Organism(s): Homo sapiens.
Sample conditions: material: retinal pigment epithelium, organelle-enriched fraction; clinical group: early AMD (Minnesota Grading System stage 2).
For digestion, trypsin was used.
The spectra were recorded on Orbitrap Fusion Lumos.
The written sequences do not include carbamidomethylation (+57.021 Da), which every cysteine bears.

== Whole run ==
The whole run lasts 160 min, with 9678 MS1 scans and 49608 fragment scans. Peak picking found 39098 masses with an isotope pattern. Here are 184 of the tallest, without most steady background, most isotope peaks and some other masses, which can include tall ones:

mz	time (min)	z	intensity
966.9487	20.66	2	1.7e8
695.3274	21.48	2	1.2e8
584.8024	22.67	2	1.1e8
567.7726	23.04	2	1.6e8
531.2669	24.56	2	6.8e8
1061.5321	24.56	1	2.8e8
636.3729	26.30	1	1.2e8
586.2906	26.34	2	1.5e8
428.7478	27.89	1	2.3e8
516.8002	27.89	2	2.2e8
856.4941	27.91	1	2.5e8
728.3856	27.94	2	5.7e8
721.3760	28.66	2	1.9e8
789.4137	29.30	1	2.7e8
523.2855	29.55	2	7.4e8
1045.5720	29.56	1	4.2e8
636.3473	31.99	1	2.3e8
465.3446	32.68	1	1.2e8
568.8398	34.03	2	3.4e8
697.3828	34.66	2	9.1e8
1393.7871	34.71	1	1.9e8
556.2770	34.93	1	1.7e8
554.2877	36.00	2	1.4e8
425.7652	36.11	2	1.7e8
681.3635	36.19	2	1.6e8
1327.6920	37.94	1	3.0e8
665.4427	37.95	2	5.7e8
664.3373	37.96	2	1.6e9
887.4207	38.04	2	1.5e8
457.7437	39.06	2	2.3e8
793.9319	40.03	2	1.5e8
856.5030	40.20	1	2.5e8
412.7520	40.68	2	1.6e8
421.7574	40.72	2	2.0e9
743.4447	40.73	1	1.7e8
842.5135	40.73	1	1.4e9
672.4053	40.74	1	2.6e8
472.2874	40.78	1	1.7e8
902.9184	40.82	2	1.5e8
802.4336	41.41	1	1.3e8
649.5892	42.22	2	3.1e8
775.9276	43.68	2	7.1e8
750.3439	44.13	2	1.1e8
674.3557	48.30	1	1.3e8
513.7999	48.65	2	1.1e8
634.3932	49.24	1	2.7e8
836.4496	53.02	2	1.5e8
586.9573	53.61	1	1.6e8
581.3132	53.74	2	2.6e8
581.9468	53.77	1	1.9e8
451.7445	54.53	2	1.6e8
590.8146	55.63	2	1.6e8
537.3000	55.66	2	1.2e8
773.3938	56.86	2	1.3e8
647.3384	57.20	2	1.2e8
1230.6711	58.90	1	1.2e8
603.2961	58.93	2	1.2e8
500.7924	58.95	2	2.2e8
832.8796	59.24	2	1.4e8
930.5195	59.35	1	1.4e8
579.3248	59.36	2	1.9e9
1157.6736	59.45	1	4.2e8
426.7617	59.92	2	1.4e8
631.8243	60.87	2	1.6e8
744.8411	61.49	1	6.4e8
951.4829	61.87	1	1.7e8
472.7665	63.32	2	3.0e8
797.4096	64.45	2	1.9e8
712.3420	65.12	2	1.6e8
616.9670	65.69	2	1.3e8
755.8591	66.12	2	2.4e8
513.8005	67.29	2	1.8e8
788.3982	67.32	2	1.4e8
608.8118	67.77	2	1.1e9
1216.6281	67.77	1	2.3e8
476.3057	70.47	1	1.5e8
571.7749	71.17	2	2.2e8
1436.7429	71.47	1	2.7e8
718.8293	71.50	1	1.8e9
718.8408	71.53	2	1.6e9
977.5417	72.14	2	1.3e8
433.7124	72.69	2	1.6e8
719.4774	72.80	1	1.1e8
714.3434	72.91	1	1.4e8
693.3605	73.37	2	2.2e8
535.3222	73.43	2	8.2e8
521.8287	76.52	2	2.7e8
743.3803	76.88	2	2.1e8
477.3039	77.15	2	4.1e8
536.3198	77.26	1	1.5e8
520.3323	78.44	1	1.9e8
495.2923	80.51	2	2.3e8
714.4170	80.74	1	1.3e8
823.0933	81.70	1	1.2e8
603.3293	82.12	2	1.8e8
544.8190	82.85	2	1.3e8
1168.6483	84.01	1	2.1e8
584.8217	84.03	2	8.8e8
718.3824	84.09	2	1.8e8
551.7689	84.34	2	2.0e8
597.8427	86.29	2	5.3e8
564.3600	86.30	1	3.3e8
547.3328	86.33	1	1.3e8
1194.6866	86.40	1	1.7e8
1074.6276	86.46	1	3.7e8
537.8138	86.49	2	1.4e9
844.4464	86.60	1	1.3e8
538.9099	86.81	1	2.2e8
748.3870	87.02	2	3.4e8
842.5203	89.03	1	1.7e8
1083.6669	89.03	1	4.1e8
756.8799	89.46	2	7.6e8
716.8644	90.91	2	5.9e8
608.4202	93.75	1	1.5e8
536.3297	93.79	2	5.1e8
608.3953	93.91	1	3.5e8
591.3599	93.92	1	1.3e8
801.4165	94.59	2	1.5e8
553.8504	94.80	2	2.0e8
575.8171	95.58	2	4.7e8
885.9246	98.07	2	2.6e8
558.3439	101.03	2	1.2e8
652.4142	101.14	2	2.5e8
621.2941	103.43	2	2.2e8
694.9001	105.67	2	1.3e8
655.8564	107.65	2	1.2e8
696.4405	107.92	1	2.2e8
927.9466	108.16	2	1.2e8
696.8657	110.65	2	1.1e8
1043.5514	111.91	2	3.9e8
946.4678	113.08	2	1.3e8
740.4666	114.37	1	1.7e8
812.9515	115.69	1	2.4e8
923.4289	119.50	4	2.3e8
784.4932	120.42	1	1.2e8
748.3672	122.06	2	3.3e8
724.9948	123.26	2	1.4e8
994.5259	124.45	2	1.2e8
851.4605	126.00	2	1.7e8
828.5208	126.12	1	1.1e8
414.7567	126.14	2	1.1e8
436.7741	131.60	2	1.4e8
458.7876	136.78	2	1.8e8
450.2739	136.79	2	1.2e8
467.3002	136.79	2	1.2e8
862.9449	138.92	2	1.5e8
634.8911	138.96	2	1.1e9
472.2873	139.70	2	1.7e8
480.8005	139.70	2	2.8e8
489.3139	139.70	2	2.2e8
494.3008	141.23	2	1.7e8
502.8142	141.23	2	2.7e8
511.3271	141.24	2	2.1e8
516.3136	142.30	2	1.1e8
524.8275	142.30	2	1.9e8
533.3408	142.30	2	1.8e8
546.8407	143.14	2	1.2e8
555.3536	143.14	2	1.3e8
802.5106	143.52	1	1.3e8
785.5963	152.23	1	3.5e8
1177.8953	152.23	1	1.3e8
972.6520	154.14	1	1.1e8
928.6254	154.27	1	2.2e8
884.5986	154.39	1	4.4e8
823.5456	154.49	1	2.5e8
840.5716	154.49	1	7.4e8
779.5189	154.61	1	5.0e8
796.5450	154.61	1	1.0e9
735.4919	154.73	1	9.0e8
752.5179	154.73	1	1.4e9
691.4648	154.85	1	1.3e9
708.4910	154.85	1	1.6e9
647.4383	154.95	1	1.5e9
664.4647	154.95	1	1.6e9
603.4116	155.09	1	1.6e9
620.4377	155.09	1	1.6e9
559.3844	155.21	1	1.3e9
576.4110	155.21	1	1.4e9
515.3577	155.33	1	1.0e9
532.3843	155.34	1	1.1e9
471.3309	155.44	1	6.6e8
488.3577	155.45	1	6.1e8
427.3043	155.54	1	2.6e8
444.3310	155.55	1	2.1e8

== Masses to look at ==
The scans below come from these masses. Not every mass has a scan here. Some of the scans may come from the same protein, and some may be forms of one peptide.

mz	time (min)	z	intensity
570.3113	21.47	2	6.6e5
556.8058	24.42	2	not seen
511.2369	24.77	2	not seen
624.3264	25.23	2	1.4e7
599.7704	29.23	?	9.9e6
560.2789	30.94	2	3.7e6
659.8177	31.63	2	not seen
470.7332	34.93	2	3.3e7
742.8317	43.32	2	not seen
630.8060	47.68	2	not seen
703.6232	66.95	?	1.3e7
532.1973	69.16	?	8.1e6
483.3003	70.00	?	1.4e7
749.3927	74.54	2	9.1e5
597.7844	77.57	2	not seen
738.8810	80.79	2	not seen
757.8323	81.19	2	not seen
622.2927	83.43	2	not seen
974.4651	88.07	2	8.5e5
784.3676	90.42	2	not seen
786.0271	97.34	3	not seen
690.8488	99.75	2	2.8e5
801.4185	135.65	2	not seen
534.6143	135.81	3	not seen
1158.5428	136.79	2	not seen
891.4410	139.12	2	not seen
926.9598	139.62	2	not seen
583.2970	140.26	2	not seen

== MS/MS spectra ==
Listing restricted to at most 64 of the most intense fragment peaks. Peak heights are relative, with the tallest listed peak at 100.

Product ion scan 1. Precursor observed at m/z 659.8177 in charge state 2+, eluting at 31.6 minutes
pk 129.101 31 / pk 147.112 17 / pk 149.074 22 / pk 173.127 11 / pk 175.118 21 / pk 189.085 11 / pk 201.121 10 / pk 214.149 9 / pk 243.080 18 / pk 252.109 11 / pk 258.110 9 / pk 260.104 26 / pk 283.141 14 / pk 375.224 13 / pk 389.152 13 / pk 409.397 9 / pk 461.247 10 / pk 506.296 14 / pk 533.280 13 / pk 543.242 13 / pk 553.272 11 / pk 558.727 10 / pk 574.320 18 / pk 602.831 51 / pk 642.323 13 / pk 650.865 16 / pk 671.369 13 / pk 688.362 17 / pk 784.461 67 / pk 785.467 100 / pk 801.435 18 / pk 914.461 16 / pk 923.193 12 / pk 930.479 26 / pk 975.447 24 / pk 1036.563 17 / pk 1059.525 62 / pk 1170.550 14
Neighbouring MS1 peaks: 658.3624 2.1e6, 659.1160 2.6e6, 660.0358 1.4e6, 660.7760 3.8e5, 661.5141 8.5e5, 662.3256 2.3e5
What each peak is:
- 147.112: y1
- 375.224: y3
- 574.320: y5
- 688.362: y6
- 801.435: y7
- 930.479: y8
- 1059.525: y9
- 260.104: b2
- 389.152: b3
- 129.101: y1-H2O
- 1170.550: y10-NH3
- 243.080: b2-NH3
Best match: MQEELNAQVEK
Estimated probability: 99%
Alternative assignments: none in contention
Source protein: Selenoprotein S (SELENOS, Q9BQE4)

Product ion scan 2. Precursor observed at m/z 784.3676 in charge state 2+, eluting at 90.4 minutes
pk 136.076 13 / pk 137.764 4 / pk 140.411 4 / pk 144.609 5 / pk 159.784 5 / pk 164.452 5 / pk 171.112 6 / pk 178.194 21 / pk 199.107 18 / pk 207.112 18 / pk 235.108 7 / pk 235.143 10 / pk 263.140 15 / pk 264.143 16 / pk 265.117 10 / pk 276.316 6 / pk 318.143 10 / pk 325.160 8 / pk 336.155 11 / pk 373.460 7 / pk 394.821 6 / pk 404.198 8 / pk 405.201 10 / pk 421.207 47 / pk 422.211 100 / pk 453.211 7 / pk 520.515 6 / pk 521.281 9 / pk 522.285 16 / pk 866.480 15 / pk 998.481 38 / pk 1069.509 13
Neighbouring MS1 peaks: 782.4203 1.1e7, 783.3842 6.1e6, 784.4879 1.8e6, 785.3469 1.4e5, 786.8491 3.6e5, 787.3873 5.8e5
What each peak is:
- 522.285: y4
- 998.481: y8
- 1069.509: y9
- 235.108: b2
- 336.155: b3
- 318.143: b3-H2O
- 207.112: a2
- 136.076: Imm-Y
Best match: AYTYAPSYEDFIK
Estimated probability: 90%
Alternative assignments: none in contention
Source protein: Sorting nexin-25 (SNX25, Q9H3E2)

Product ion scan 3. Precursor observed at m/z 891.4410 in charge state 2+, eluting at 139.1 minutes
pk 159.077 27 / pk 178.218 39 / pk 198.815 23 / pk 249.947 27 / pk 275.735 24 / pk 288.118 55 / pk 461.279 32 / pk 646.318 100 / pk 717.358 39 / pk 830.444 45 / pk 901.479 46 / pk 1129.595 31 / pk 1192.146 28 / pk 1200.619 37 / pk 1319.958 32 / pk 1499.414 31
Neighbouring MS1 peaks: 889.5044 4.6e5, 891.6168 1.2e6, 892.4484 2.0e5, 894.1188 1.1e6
What each peak is:
- 646.318: y6
- 717.358: y7
- 830.444: y8
- 901.479: y9
- 1129.595: y11
- 1200.619: y12
- 159.077: b2
- 288.118: b3
Best match: SAEFFADIALAPMEAAK
Estimated probability: 99%
Alternative assignments: none in contention
Source protein: Solute carrier family 25 member 3 (SLC25A3, Q00325)

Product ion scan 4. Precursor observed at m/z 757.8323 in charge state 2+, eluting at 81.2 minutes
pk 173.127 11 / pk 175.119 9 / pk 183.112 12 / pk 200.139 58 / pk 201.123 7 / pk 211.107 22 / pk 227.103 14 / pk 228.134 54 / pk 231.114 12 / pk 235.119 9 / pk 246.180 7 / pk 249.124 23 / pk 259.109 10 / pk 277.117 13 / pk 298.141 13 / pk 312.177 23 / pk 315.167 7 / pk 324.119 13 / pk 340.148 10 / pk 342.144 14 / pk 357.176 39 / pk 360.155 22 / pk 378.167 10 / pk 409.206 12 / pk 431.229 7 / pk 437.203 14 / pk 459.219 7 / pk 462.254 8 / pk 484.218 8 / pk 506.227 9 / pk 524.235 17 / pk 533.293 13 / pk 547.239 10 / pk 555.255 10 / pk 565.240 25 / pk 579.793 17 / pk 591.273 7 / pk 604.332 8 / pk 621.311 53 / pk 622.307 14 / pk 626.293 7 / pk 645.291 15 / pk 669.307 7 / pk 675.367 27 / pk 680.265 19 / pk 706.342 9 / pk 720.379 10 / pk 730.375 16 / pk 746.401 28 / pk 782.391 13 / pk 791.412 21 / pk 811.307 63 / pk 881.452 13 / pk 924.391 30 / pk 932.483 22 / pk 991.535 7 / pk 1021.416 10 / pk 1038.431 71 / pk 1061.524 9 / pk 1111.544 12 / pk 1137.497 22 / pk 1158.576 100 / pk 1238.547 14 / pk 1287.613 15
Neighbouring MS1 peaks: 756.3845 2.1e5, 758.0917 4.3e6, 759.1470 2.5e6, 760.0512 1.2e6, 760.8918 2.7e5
What each peak is:
- 175.119: y1
- 565.240: y4
- 680.265: y5
- 811.307: y6
- 924.391: y7
- 1038.431: y8
- 1137.497: y9
- 1238.547: y10
- 277.117: b2
- 378.167: b3
- 591.273: b5
- 1021.416: y8-NH3
- 259.109: b2-H2O
- 360.155: b3-H2O
- 459.219: b4-H2O
- 249.124: a2
- 315.167: internal TVN
Best match: EFTVNIMDTCER
Estimated probability: 99%
Alternative assignments: none in contention
Source protein: DnaJ homolog subfamily A member 3, mitochondrial (DNAJA3, Q96EY1)

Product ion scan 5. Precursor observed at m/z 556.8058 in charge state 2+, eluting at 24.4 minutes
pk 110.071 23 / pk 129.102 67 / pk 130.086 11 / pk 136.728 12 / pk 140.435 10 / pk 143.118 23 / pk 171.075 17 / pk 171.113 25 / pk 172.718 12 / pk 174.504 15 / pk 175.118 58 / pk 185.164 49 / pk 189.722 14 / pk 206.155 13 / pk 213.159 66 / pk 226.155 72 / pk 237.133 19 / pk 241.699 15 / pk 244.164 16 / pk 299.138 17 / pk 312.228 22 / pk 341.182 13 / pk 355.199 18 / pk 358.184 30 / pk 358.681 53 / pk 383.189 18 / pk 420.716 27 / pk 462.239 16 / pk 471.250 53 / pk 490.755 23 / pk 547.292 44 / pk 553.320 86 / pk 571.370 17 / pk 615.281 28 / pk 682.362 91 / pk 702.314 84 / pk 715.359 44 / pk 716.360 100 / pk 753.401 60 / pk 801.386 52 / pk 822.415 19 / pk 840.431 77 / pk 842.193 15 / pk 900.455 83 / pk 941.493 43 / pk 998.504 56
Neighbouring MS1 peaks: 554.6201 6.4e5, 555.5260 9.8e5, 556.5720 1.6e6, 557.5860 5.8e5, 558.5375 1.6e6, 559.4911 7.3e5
What each peak is:
- 175.118: y1
- 615.281: y5
- 702.314: y6
- 801.386: y7
- 900.455: y8
- 213.159: b2
- 312.228: b3
- 299.138: y5-H2O(2+)
- 185.164: a2
- 110.071: Imm-H
Best match: VIVVSSESHR
Estimated probability: 99%
Alternative assignments: none in contention
Source protein: WW domain-containing oxidoreductase (WWOX, Q9NZC7)
Looks chimeric with: LGTSAEGAHLR, charge 2, m/z 556.30; its peaks: b2 171.113, y5 553.320, y6 682.362, y7 753.401, y8 840.431, y10 998.504

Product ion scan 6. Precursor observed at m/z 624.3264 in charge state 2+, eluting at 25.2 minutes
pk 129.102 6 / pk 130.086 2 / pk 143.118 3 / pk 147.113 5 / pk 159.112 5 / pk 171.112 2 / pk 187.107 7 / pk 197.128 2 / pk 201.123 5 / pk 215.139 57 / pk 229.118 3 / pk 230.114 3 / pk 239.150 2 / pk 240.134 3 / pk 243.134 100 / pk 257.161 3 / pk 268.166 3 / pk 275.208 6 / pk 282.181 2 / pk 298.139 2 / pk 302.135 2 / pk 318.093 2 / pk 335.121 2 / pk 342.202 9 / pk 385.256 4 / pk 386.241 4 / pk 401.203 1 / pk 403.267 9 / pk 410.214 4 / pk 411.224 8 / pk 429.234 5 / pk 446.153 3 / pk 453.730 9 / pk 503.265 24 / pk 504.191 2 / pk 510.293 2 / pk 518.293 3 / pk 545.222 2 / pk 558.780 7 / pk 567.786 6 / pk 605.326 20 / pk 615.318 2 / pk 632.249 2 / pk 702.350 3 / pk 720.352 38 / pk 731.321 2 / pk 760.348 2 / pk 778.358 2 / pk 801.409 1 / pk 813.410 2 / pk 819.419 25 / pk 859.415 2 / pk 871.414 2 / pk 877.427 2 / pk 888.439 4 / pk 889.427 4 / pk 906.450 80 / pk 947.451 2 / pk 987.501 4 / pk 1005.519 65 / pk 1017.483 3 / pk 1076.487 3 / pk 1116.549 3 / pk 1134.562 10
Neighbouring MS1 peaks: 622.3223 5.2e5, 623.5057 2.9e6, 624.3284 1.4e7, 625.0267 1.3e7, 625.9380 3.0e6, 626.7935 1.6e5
What each peak is:
- 147.113: y1
- 275.208: y2
- 403.267: y3
- 518.293: y4
- 605.326: y5
- 720.352: y6
- 819.419: y7
- 410.214: y7(2+)
- 906.450: y8
- 453.730: y8(2+)
- 1005.519: y9
- 503.265: y9(2+)
- 1134.562: y10
- 567.786: y10(2+)
- 243.134: b2
- 342.202: b3
- 429.234: b4
- 129.102: y1-H2O
- 130.086: y1-NH3
- 385.256: y3-H2O
- 386.241: y3-NH3
- 801.409: y7-H2O
- 888.439: y8-H2O
- 889.427: y8-NH3
- 987.501: y9-H2O
- 1116.549: y10-H2O
- 558.780: y10-H2O(2+)
- 411.224: b4-H2O
- 510.293: b5-H2O
- 215.139: a2
- 615.318: precursor-H2O(2+)
- 159.112: internal VS-CO
- 187.107: internal VS
- 201.123: internal EV-CO
- 229.118: internal EV
- 257.161: internal QK
- 302.135: internal SVD
- 318.093: internal DSD
- 401.203: internal VSVD
- 446.153: internal DSDQ
Best match: LEVSVDSDQKK
Estimated probability: 99%
Alternative assignments: none in contention
Source protein: Integrin alpha-V (ITGAV, P06756)

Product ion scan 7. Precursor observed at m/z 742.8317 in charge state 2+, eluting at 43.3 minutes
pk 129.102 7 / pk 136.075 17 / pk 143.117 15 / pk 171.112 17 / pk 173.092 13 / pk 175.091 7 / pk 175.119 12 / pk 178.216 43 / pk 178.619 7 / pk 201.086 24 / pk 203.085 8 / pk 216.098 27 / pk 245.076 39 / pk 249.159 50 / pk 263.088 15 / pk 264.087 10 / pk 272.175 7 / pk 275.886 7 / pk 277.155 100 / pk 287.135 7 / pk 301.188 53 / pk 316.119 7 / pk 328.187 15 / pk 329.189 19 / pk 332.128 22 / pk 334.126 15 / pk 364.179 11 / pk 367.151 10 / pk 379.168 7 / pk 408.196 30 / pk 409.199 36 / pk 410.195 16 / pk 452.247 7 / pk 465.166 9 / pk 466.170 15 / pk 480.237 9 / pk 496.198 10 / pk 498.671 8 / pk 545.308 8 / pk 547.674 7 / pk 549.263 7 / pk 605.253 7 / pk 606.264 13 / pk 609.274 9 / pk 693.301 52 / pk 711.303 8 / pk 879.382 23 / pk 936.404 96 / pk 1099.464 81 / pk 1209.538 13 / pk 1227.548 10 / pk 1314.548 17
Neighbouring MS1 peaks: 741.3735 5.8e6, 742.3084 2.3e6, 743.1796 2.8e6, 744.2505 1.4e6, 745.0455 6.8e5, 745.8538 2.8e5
What each peak is:
- 175.119: y1
- 606.264: y5
- 693.301: y6
- 1099.464: y9
- 1314.548: y11
- 171.112: b2
- 549.263: b5
- 879.382: b8
- 936.404: b9
- 287.135: y2-NH3
- 605.253: y10-H2O(2+)
- 143.117: a2
- 136.075: Imm-Y
Best match: VASQYGWSGNMER
Estimated probability: 99%
Alternative assignments: none in contention
Source protein: Endoplasmin (HSP90B1, P14625) (or a close relative)

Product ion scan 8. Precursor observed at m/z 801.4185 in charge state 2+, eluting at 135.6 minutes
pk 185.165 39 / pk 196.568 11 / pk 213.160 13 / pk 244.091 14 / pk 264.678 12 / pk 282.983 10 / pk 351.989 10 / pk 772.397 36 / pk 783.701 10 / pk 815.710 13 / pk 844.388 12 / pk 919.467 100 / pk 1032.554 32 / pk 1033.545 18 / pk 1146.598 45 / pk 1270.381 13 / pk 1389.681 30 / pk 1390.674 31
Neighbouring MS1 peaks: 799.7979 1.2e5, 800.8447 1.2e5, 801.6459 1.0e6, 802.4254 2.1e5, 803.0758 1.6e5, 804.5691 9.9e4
What each peak is:
- 772.397: y6
- 919.467: y7
- 1032.554: y8
- 1146.598: y9
- 1389.681: y11
- 213.160: b2
- 185.165: a2
- 244.091: internal DQ
- 1390.674: y11 13C
Best match: LVDQNIFSFYLSR
Estimated probability: 90%
Alternative assignments: none in contention
Source protein: Cathepsin D (CTSD, P07339)

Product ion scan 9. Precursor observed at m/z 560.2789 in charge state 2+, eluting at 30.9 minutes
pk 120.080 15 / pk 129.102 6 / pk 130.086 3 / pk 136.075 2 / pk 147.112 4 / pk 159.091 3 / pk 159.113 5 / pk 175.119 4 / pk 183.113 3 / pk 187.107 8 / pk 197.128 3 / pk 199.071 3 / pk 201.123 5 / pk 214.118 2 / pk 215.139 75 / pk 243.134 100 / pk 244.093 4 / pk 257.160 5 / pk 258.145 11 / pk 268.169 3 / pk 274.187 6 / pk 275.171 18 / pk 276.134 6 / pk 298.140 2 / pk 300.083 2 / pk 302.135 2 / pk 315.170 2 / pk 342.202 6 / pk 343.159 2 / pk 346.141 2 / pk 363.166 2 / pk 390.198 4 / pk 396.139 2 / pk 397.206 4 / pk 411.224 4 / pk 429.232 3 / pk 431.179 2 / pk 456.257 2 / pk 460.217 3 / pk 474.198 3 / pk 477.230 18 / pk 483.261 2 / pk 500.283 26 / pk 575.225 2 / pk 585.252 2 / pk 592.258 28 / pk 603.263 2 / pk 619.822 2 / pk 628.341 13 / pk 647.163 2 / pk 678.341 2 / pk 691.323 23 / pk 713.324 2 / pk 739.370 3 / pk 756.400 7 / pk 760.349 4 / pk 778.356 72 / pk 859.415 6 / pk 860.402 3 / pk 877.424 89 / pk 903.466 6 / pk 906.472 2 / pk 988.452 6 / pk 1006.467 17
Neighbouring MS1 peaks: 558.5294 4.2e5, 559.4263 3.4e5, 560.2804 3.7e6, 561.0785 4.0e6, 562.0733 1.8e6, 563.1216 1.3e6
Against scan 6, this peptide measures about 128.10 Da lighter. The peaks in common include that scan's b2, b3, b4 and y1. Shifted by that mass: that scan's y3 to 275.171 (y2 here), y4 to 390.198 (y3 here), y5 to 477.230 (y4 here), y6 to 592.258 (y5 here), y7 to 691.323 (y6 here).
What each peak is:
- 147.112: y1
- 275.171: y2
- 390.198: y3
- 477.230: y4
- 592.258: y5
- 691.323: y6
- 778.356: y7
- 877.424: y8
- 1006.467: y9
- 243.134: b2
- 342.202: b3
- 429.232: b4
- 129.102: y1-H2O
- 130.086: y1-NH3
- 257.160: y2-H2O
- 258.145: y2-NH3
- 575.225: y5-NH3
- 760.349: y7-H2O
- 859.415: y8-H2O
- 860.402: y8-NH3
- 988.452: y9-H2O
- 411.224: b4-H2O
- 215.139: a2
- 159.113: internal VS-CO
- 187.107: internal VS
- 244.093: internal DQ
- 302.135: internal SVD
Best match: LEVSVDSDQK
Estimated probability: 99%
Alternative assignments: none in contention
Source protein: Integrin alpha-V (ITGAV, P06756)

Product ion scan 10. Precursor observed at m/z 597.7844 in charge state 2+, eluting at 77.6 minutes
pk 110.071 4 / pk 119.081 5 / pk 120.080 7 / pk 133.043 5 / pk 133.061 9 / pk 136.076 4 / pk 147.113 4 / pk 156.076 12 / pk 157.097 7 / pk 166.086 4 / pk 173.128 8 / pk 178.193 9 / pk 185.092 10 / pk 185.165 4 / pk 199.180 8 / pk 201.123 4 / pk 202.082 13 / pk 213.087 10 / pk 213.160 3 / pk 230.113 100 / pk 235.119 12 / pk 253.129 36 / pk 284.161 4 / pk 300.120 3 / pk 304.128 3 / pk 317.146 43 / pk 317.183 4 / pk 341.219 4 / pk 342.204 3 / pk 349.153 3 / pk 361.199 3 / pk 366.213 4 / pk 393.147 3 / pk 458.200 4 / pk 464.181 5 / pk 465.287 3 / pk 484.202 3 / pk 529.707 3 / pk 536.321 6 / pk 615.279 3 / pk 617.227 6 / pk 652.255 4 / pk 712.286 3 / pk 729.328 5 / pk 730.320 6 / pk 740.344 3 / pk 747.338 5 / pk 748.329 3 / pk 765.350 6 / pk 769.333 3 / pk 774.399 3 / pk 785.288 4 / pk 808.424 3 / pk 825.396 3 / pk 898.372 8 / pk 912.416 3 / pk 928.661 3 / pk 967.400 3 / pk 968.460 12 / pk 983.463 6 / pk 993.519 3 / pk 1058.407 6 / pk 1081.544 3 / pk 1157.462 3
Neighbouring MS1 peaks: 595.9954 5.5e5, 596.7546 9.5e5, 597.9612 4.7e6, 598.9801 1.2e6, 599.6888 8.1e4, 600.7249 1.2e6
What each peak is:
- 133.061: y1
- 230.113: y2
- 317.146: y3
- 202.082: b2
- 349.153: b3
- 464.181: b4
- 652.255: b6
- 765.350: b7
- 213.087: y2-NH3
- 300.120: y3-NH3
- 747.338: b7-H2O
- 748.329: b7-NH3
- 157.097: internal SP-CO
- 173.128: internal IS-CO
- 185.092: internal SP
- 201.123: internal IS
- 120.080: Imm-F
Best match: SNFDSTLISPN
Estimated probability: 99%
Alternative assignments: none in contention
Source protein: 5,6-dihydroxyindole-2-carboxylic acid oxidase (TYRP1, P17643)

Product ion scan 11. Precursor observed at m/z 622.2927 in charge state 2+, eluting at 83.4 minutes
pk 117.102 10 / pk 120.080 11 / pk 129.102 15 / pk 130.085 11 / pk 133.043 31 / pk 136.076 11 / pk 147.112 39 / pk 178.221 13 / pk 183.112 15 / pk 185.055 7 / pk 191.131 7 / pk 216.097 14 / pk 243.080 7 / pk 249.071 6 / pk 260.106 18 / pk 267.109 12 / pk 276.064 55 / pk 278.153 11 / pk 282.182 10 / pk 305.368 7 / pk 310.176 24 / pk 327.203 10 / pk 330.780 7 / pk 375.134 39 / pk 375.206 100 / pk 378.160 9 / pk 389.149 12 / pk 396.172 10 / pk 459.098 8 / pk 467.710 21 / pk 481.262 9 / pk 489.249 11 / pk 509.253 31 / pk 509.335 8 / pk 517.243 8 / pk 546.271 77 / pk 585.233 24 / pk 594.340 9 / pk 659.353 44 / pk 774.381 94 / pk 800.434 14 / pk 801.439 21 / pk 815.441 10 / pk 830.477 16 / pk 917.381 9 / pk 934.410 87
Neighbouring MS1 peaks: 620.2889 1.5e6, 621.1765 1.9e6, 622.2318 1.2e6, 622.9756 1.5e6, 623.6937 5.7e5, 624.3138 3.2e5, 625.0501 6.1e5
What each peak is:
- 147.112: y1
- 278.153: y2
- 375.206: y3
- 489.249: y4
- 546.271: y5
- 659.353: y6
- 774.381: y7
- 934.410: y8
- 467.710: y8(2+)
- 517.243: y9(2+)
- 310.176: b3
- 585.233: b5
- 129.102: y1-H2O
- 130.085: y1-NH3
- 917.381: y8-NH3
- 183.112: a2
- 282.182: a3
- 260.106: internal VC
- 276.064: internal CD
- 375.134: internal VCD
- 389.149: internal CDL
- 133.043: Imm-C(cam)
Best match: (pyro)-QVVCDLGNPMK
Estimated probability: 99%
Alternative assignments: none in contention
Source protein: Integrin alpha-V (ITGAV, P06756)

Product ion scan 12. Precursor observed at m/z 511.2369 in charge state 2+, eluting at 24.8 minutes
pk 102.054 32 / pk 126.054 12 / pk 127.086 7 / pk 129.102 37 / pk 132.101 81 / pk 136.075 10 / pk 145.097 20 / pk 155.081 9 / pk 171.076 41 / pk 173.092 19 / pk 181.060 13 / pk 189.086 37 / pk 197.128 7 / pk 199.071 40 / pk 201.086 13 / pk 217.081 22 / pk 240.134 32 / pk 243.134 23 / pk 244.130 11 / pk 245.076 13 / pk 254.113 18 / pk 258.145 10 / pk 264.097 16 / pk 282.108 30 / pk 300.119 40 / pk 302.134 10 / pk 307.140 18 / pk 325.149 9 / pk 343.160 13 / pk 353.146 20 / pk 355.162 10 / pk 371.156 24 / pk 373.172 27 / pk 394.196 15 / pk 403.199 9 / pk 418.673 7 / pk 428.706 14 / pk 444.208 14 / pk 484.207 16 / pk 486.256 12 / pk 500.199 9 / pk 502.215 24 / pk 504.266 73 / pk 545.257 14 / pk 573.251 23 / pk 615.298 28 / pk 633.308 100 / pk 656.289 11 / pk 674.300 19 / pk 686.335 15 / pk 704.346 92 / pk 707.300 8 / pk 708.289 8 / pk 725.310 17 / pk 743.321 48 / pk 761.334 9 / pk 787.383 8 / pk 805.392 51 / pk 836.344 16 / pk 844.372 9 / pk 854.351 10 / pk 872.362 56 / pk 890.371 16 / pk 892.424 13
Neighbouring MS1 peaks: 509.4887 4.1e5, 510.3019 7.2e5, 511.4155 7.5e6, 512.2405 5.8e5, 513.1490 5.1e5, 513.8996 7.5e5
What each peak is:
- 132.101: y1
- 504.266: y4
- 633.308: y5
- 704.346: y6
- 805.392: y7
- 403.199: y7(2+)
- 892.424: y8
- 217.081: b2
- 761.334: b7
- 890.371: b8
- 243.134: y2-H2O
- 486.256: y4-H2O
- 615.298: y5-H2O
- 686.335: y6-H2O
- 787.383: y7-H2O
- 394.196: y7-H2O(2+)
- 199.071: b2-H2O
- 300.119: b3-H2O
- 371.156: b4-H2O
- 500.199: b5-H2O
- 743.321: b7-H2O
- 872.362: b8-H2O
- 102.054: a1
- 189.086: a2
- 145.097: internal TA-CO
- 155.081: internal TA-H2O
- 173.092: internal TA
- 201.086: internal AE
- 240.134: internal EK-H2O
- 244.130: internal KD
- 245.076: internal DE
- 258.145: internal EK
- 302.134: internal TAE
- 355.162: internal EKD-H2O
- 373.172: internal EKD
- 444.208: internal AEKD
- 502.215: internal EKDE
Best match: ESTAEKDEL
Estimated probability: 99%
Alternative assignments: none in contention
Source protein: Endoplasmin (HSP90B1, P14625) (or a close relative)

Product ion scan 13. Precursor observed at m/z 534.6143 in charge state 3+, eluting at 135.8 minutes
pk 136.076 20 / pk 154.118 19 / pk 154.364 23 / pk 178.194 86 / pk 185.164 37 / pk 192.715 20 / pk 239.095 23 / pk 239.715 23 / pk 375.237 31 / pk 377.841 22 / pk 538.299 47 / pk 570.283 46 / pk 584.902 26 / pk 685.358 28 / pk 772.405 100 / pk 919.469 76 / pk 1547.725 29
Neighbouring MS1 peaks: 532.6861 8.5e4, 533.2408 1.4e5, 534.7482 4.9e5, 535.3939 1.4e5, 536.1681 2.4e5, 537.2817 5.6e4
What each peak is:
- 375.237: y3
- 538.299: y4
- 685.358: y5
- 772.405: y6
- 919.469: y7
- 570.283: b5
- 185.164: a2
- 136.076: Imm-Y
Best match: LVDQNIFSFYLSR
Estimated probability: 99%
Alternative assignments: none in contention
Source protein: Cathepsin D (CTSD, P07339)

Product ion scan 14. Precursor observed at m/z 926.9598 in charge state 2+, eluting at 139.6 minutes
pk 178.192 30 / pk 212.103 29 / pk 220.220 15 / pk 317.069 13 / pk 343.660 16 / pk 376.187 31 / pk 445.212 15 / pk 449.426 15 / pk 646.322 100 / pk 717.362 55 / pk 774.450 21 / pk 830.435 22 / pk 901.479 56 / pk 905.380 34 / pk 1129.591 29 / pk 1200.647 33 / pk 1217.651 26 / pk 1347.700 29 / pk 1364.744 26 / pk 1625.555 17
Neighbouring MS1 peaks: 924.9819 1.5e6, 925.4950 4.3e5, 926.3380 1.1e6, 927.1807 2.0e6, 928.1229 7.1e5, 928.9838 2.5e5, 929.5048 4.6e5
Against scan 3, this peptide measures about 71.04 Da heavier. The peaks in common include that scan's y6, y7, y8, y9 and y11.
What each peak is:
- 646.322: y6
- 717.362: y7
- 830.435: y8
- 901.479: y9
- 1129.591: y11
- 1200.647: y12
- 1347.700: y13
- 212.103: b3-H2O
Best match: ASAEFFADIALAPMEAAK
Estimated probability: 90%
Alternative assignments: none in contention
Source protein: Solute carrier family 25 member 3 (SLC25A3, Q00325)

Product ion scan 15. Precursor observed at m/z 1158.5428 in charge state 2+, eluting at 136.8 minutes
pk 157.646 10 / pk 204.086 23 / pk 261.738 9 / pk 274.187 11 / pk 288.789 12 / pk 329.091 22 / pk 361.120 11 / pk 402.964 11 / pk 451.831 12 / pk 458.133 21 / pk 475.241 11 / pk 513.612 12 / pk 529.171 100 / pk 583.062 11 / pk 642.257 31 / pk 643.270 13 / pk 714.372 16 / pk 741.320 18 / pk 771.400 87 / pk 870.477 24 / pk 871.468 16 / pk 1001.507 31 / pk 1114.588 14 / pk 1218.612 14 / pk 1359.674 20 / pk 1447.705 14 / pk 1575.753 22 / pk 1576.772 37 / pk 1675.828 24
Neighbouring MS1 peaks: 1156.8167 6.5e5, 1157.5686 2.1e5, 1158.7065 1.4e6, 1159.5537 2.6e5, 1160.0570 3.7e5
What each peak is:
- 274.187: y2
- 714.372: y6
- 771.400: y7
- 870.477: y8
- 1001.507: y9
- 1114.588: y10
- 1359.674: y13
- 1575.753: y15
- 329.091: b3
- 458.133: b4
- 529.171: b5
- 642.257: b6
- 741.320: b7
Best match: (pyro)-EGCEAIVDTGTSLMVGPVDEVR
Estimated probability: 75%
Alternative assignments: something unlisted - 25%
Source protein: Cathepsin D (CTSD, P07339), if the peptide is right

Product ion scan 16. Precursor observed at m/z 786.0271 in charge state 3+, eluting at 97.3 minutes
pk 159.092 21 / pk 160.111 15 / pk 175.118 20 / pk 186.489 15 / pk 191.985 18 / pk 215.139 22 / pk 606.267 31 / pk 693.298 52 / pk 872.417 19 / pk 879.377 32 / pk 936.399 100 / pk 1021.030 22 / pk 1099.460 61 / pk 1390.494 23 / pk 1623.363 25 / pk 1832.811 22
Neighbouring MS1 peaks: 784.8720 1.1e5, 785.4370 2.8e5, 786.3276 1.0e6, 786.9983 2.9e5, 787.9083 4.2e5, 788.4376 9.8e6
Relative to scan 7, the neutral mass is about 871.41 Da heavier. Shared peaks include that scan's y1, y5, y6 and y9.
What each peak is:
- 175.118: y1
- 606.267: y5
- 693.298: y6
- 879.377: y7
- 936.399: y8
- 1099.460: y9
- 215.139: b2
- 872.417: b8
- 159.092: Imm-W
Best match: LTESPCALVASQYGWSGNMER
Estimated probability: 90%
Alternative assignments: none in contention
Source protein: Endoplasmin (HSP90B1, P14625)

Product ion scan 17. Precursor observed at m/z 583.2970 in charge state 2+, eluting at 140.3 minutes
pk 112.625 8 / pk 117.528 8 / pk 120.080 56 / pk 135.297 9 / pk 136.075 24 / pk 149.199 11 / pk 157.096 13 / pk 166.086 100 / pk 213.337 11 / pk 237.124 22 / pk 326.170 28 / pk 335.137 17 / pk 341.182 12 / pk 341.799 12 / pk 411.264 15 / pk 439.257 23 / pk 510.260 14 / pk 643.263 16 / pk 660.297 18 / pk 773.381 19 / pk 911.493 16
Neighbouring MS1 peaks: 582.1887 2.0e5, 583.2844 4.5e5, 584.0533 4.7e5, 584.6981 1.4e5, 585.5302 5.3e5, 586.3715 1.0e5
What each peak is:
- 166.086: y1
- 237.124: y2
- 335.137: b3
- 660.297: b6
- 773.381: b7
- 157.096: internal VG
- 326.170: internal PDL
- 439.257: internal PDLI
- 120.080: Imm-F
- 136.075: Imm-Y
Best match: NGYPDLIVGAF
Estimated probability: 99%
Alternative assignments: none in contention
Source protein: Integrin alpha-V (ITGAV, P06756)

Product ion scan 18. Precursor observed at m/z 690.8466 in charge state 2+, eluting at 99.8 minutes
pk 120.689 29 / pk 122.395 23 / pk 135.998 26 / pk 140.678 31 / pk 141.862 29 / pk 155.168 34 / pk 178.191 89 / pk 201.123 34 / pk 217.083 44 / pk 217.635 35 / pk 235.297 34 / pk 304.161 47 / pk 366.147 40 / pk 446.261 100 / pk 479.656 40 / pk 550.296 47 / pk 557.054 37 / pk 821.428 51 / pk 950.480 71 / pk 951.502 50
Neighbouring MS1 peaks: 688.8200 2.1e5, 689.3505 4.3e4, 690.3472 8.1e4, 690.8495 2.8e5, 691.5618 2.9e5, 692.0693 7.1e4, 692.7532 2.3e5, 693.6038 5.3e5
What each peak is:
- 446.261: y4
- 821.428: y7
- 950.480: y8
- 217.083: b2
Best match: TDTLEDLFPTTK
Estimated probability: 90%
Alternative assignments: none in contention
Source protein: X-ray repair cross-complementing protein 5 (XRCC5, P13010)

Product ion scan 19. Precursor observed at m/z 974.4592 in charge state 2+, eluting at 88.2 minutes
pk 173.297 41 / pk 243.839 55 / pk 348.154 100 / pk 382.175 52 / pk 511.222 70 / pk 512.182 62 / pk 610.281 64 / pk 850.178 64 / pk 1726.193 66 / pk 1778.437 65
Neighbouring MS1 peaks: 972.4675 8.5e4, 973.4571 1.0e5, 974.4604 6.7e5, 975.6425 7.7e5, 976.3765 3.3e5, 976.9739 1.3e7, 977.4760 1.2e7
What each peak is:
- 382.175: b3
- 511.222: b4
- 610.281: b5
Best match: FFSEVDANLMLALYNNS
Estimated probability: 60%
Alternative assignments: something unlisted - 40%
Source protein: Voltage-dependent calcium channel subunit alpha-2/delta-2 (CACNA2D2, Q9NY47), if the peptide is right

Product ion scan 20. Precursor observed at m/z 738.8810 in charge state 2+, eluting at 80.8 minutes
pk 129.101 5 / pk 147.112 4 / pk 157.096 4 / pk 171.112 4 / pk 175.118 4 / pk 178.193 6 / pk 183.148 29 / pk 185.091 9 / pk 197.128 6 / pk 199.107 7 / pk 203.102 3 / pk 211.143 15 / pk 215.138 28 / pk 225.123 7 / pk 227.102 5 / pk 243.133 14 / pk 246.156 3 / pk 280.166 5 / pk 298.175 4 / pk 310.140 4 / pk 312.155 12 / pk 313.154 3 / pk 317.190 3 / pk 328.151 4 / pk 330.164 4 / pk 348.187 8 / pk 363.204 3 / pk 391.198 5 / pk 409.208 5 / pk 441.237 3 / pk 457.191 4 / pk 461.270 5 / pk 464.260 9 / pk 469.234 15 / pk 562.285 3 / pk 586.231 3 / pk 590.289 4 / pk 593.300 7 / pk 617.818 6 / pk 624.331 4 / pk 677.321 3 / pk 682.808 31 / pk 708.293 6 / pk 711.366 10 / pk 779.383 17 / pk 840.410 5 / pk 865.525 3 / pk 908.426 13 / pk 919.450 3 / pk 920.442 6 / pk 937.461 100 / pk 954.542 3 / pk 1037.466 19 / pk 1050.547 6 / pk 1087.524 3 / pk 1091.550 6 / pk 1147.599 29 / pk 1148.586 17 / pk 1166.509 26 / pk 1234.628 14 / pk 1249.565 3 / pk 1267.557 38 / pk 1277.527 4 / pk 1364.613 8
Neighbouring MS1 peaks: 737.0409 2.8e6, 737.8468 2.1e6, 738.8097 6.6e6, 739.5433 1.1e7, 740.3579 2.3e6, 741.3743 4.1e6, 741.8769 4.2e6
What each peak is:
- 147.112: y1
- 348.187: y3
- 461.270: y4
- 624.331: y5
- 711.366: y6
- 840.410: y7
- 937.461: y8
- 469.234: y8(2+)
- 1050.547: y9
- 1147.599: y10
- 1234.628: y11
- 617.818: y11(2+)
- 243.133: b2
- 330.164: b3
- 129.101: y1-H2O
- 919.450: y8-H2O
- 920.442: y8-NH3
- 225.123: b2-H2O
- 312.155: b3-H2O
- 409.208: b4-H2O
- 215.138: a2
- 157.096: internal SP-CO
- 185.091: internal SP
- 199.107: internal PE-CO
- 227.102: internal PE
- 280.166: internal LSP-H2O
- 298.175: internal LSP
Best match: ELSPLPESYLSNK
Estimated probability: 99%
Alternative assignments: none in contention
Source protein: Acyl-coenzyme A diphosphatase FITM2 (FITM2, Q8N6M3)
Looks chimeric with: LPTEEEWEFAAR, charge 2, m/z 739.35; its peaks: y1 175.118, b2 211.143, y2 246.156, y3 317.190, y4 464.260, y5 593.300, y6 779.383, y7 908.426, y8 1037.466, y9 1166.509, y10 1267.557, y11 1364.613

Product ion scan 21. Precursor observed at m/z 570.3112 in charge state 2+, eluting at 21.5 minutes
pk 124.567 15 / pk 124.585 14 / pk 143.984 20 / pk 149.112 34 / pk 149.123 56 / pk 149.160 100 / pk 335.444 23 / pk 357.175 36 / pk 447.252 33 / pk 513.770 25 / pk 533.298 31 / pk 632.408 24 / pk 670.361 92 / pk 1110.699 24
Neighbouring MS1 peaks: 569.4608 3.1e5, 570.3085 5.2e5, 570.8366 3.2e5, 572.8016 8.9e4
What each peak is:
- 533.298: y4
- 670.361: y5
- 513.770: y8(2+)
- 357.175: b3
- 447.252: y7-H2O(2+)
Best match: LDQIHETKR
Estimated probability: 99%
Alternative assignments: none in contention
Source protein: Rab-like protein 3 (RABL3, Q5HYI8)

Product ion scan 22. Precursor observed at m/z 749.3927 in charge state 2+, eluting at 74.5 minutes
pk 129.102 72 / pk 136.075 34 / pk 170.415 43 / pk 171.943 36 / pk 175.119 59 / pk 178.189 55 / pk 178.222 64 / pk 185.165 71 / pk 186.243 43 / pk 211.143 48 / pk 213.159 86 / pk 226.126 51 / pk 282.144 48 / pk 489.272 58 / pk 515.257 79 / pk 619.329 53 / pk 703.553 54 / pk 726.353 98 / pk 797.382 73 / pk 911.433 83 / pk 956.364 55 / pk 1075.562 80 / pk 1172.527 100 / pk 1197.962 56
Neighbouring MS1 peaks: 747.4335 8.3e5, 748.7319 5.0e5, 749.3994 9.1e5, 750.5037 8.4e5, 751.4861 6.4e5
What each peak is:
- 175.119: y1
- 515.257: y4
- 726.353: y6
- 797.382: y7
- 911.433: y8
- 213.159: b2
- 185.165: a2
Best match: VLINFNAPNPQDR
Estimated probability: 99%
Alternative assignments: none in contention
Source protein: IQ motif and SEC7 domain-containing protein 1 (IQSEC1, Q6DN90)

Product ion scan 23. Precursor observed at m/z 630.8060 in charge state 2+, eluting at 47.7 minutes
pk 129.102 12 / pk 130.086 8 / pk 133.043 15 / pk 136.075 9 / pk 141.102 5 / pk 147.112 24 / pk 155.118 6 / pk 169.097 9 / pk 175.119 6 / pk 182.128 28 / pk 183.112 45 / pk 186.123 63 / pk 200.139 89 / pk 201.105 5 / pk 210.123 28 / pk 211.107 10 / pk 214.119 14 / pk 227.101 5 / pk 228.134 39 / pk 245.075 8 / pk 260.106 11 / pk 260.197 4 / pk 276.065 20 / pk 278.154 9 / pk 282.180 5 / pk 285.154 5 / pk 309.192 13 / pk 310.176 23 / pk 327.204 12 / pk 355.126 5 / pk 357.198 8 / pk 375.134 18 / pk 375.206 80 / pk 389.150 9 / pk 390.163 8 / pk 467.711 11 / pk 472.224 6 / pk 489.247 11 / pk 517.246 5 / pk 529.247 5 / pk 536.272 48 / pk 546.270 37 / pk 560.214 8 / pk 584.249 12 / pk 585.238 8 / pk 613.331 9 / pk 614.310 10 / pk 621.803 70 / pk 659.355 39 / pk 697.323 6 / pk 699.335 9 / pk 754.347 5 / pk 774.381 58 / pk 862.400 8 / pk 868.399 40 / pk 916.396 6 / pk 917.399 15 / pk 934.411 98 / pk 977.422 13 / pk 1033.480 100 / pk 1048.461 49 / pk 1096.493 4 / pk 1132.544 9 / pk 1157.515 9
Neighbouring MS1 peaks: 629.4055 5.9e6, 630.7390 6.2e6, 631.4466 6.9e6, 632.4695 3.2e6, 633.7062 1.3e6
Compared with scan 11, the neutral mass is about 17.03 Da heavier. Recurring here: scan 11's y3, y4, y5, y6, y7, y8, y8(2+) and y9(2+). Shifted by that mass: scan 11's b3 to 327.204.
What each peak is:
- 147.112: y1
- 278.154: y2
- 375.206: y3
- 489.247: y4
- 546.270: y5
- 659.355: y6
- 774.381: y7
- 934.411: y8
- 467.711: y8(2+)
- 1033.480: y9
- 517.246: y9(2+)
- 1132.544: y10
- 228.134: b2
- 327.204: b3
- 129.102: y1-H2O
- 130.086: y1-NH3
- 357.198: y3-H2O
- 472.224: y4-NH3
- 529.247: y5-NH3
- 916.396: y8-H2O
- 210.123: b2-H2O
- 211.107: b2-NH3
- 309.192: b3-H2O
- 310.176: b3-NH3
- 584.249: b5-H2O
- 585.238: b5-NH3
- 697.323: b6-H2O
- 754.347: b7-H2O
- 868.399: b8-H2O
- 1096.493: b10-H2O
- 200.139: a2
- 621.803: precursor-H2O(2+)
- 260.106: internal VC
- 276.065: internal CD
- 375.134: internal VCD
- 389.150: internal CDL
- 133.043: Imm-C(cam)
Best match: QVVCDLGNPMK
Estimated probability: 99%
Alternative assignments: none in contention
Source protein: Integrin alpha-V (ITGAV, P06756)
Looks chimeric with: NVADYYPEYK, charge 2, m/z 631.29; its peaks: b2 214.119, b3 285.154, y4 536.272, y5 699.335, y6 862.400, y7 977.422, y8 1048.461

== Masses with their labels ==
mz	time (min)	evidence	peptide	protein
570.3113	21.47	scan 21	LDQIHETKR	RABL3
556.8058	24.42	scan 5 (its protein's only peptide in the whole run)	VIVVSSESHR	WWOX (rests on one peptide)
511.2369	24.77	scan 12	ESTAEKDEL	HSP90B1 (or a close relative)
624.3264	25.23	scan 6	LEVSVDSDQKK	ITGAV
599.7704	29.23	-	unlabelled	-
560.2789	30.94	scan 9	LEVSVDSDQK	ITGAV
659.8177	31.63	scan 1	MQEELNAQVEK	SELENOS
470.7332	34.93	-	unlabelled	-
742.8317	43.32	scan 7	VASQYGWSGNMER	HSP90B1 (or a close relative)
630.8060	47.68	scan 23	QVVCDLGNPMK	ITGAV
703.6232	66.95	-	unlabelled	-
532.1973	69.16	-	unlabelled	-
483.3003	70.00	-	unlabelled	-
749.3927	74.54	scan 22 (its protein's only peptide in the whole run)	VLINFNAPNPQDR	IQSEC1 (rests on one peptide)
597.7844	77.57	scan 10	SNFDSTLISPN	TYRP1
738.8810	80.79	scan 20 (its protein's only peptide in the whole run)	ELSPLPESYLSNK	FITM2 (rests on one peptide)
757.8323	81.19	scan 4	EFTVNIMDTCER	DNAJA3
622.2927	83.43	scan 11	(pyro)-QVVCDLGNPMK	ITGAV
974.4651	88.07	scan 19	FFSEVDANLMLALYNNS (uncertain)	CACNA2D2, if the peptide is right
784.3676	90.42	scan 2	AYTYAPSYEDFIK	SNX25
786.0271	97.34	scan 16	LTESPCALVASQYGWSGNMER	HSP90B1
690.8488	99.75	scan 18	TDTLEDLFPTTK	XRCC5
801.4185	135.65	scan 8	LVDQNIFSFYLSR	CTSD
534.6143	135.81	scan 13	LVDQNIFSFYLSR	CTSD
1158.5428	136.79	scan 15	(pyro)-EGCEAIVDTGTSLMVGPVDEVR (uncertain)	CTSD, if the peptide is right
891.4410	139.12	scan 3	SAEFFADIALAPMEAAK	SLC25A3
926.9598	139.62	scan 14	ASAEFFADIALAPMEAAK	SLC25A3
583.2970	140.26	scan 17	NGYPDLIVGAF	ITGAV

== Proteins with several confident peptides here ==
- Scans 3 and 14: 2 peptides of Solute carrier family 25 member 3 (SLC25A3, Q00325). These scans cover residues 170-187 of its 362 residues.
- Scans 6, 9, 11, 17 and 23: 4 peptides of Integrin alpha-V (ITGAV, P06756). These scans cover residues 447-457, 636-646 and 708-718 of its 1048 residues.
- Scans 7, 12 and 16: 3 peptides of Endoplasmin (HSP90B1, P14625). These scans cover residues 640-660 and 795-803 of its 803 residues. 2 of the peptides could also come from a close relative.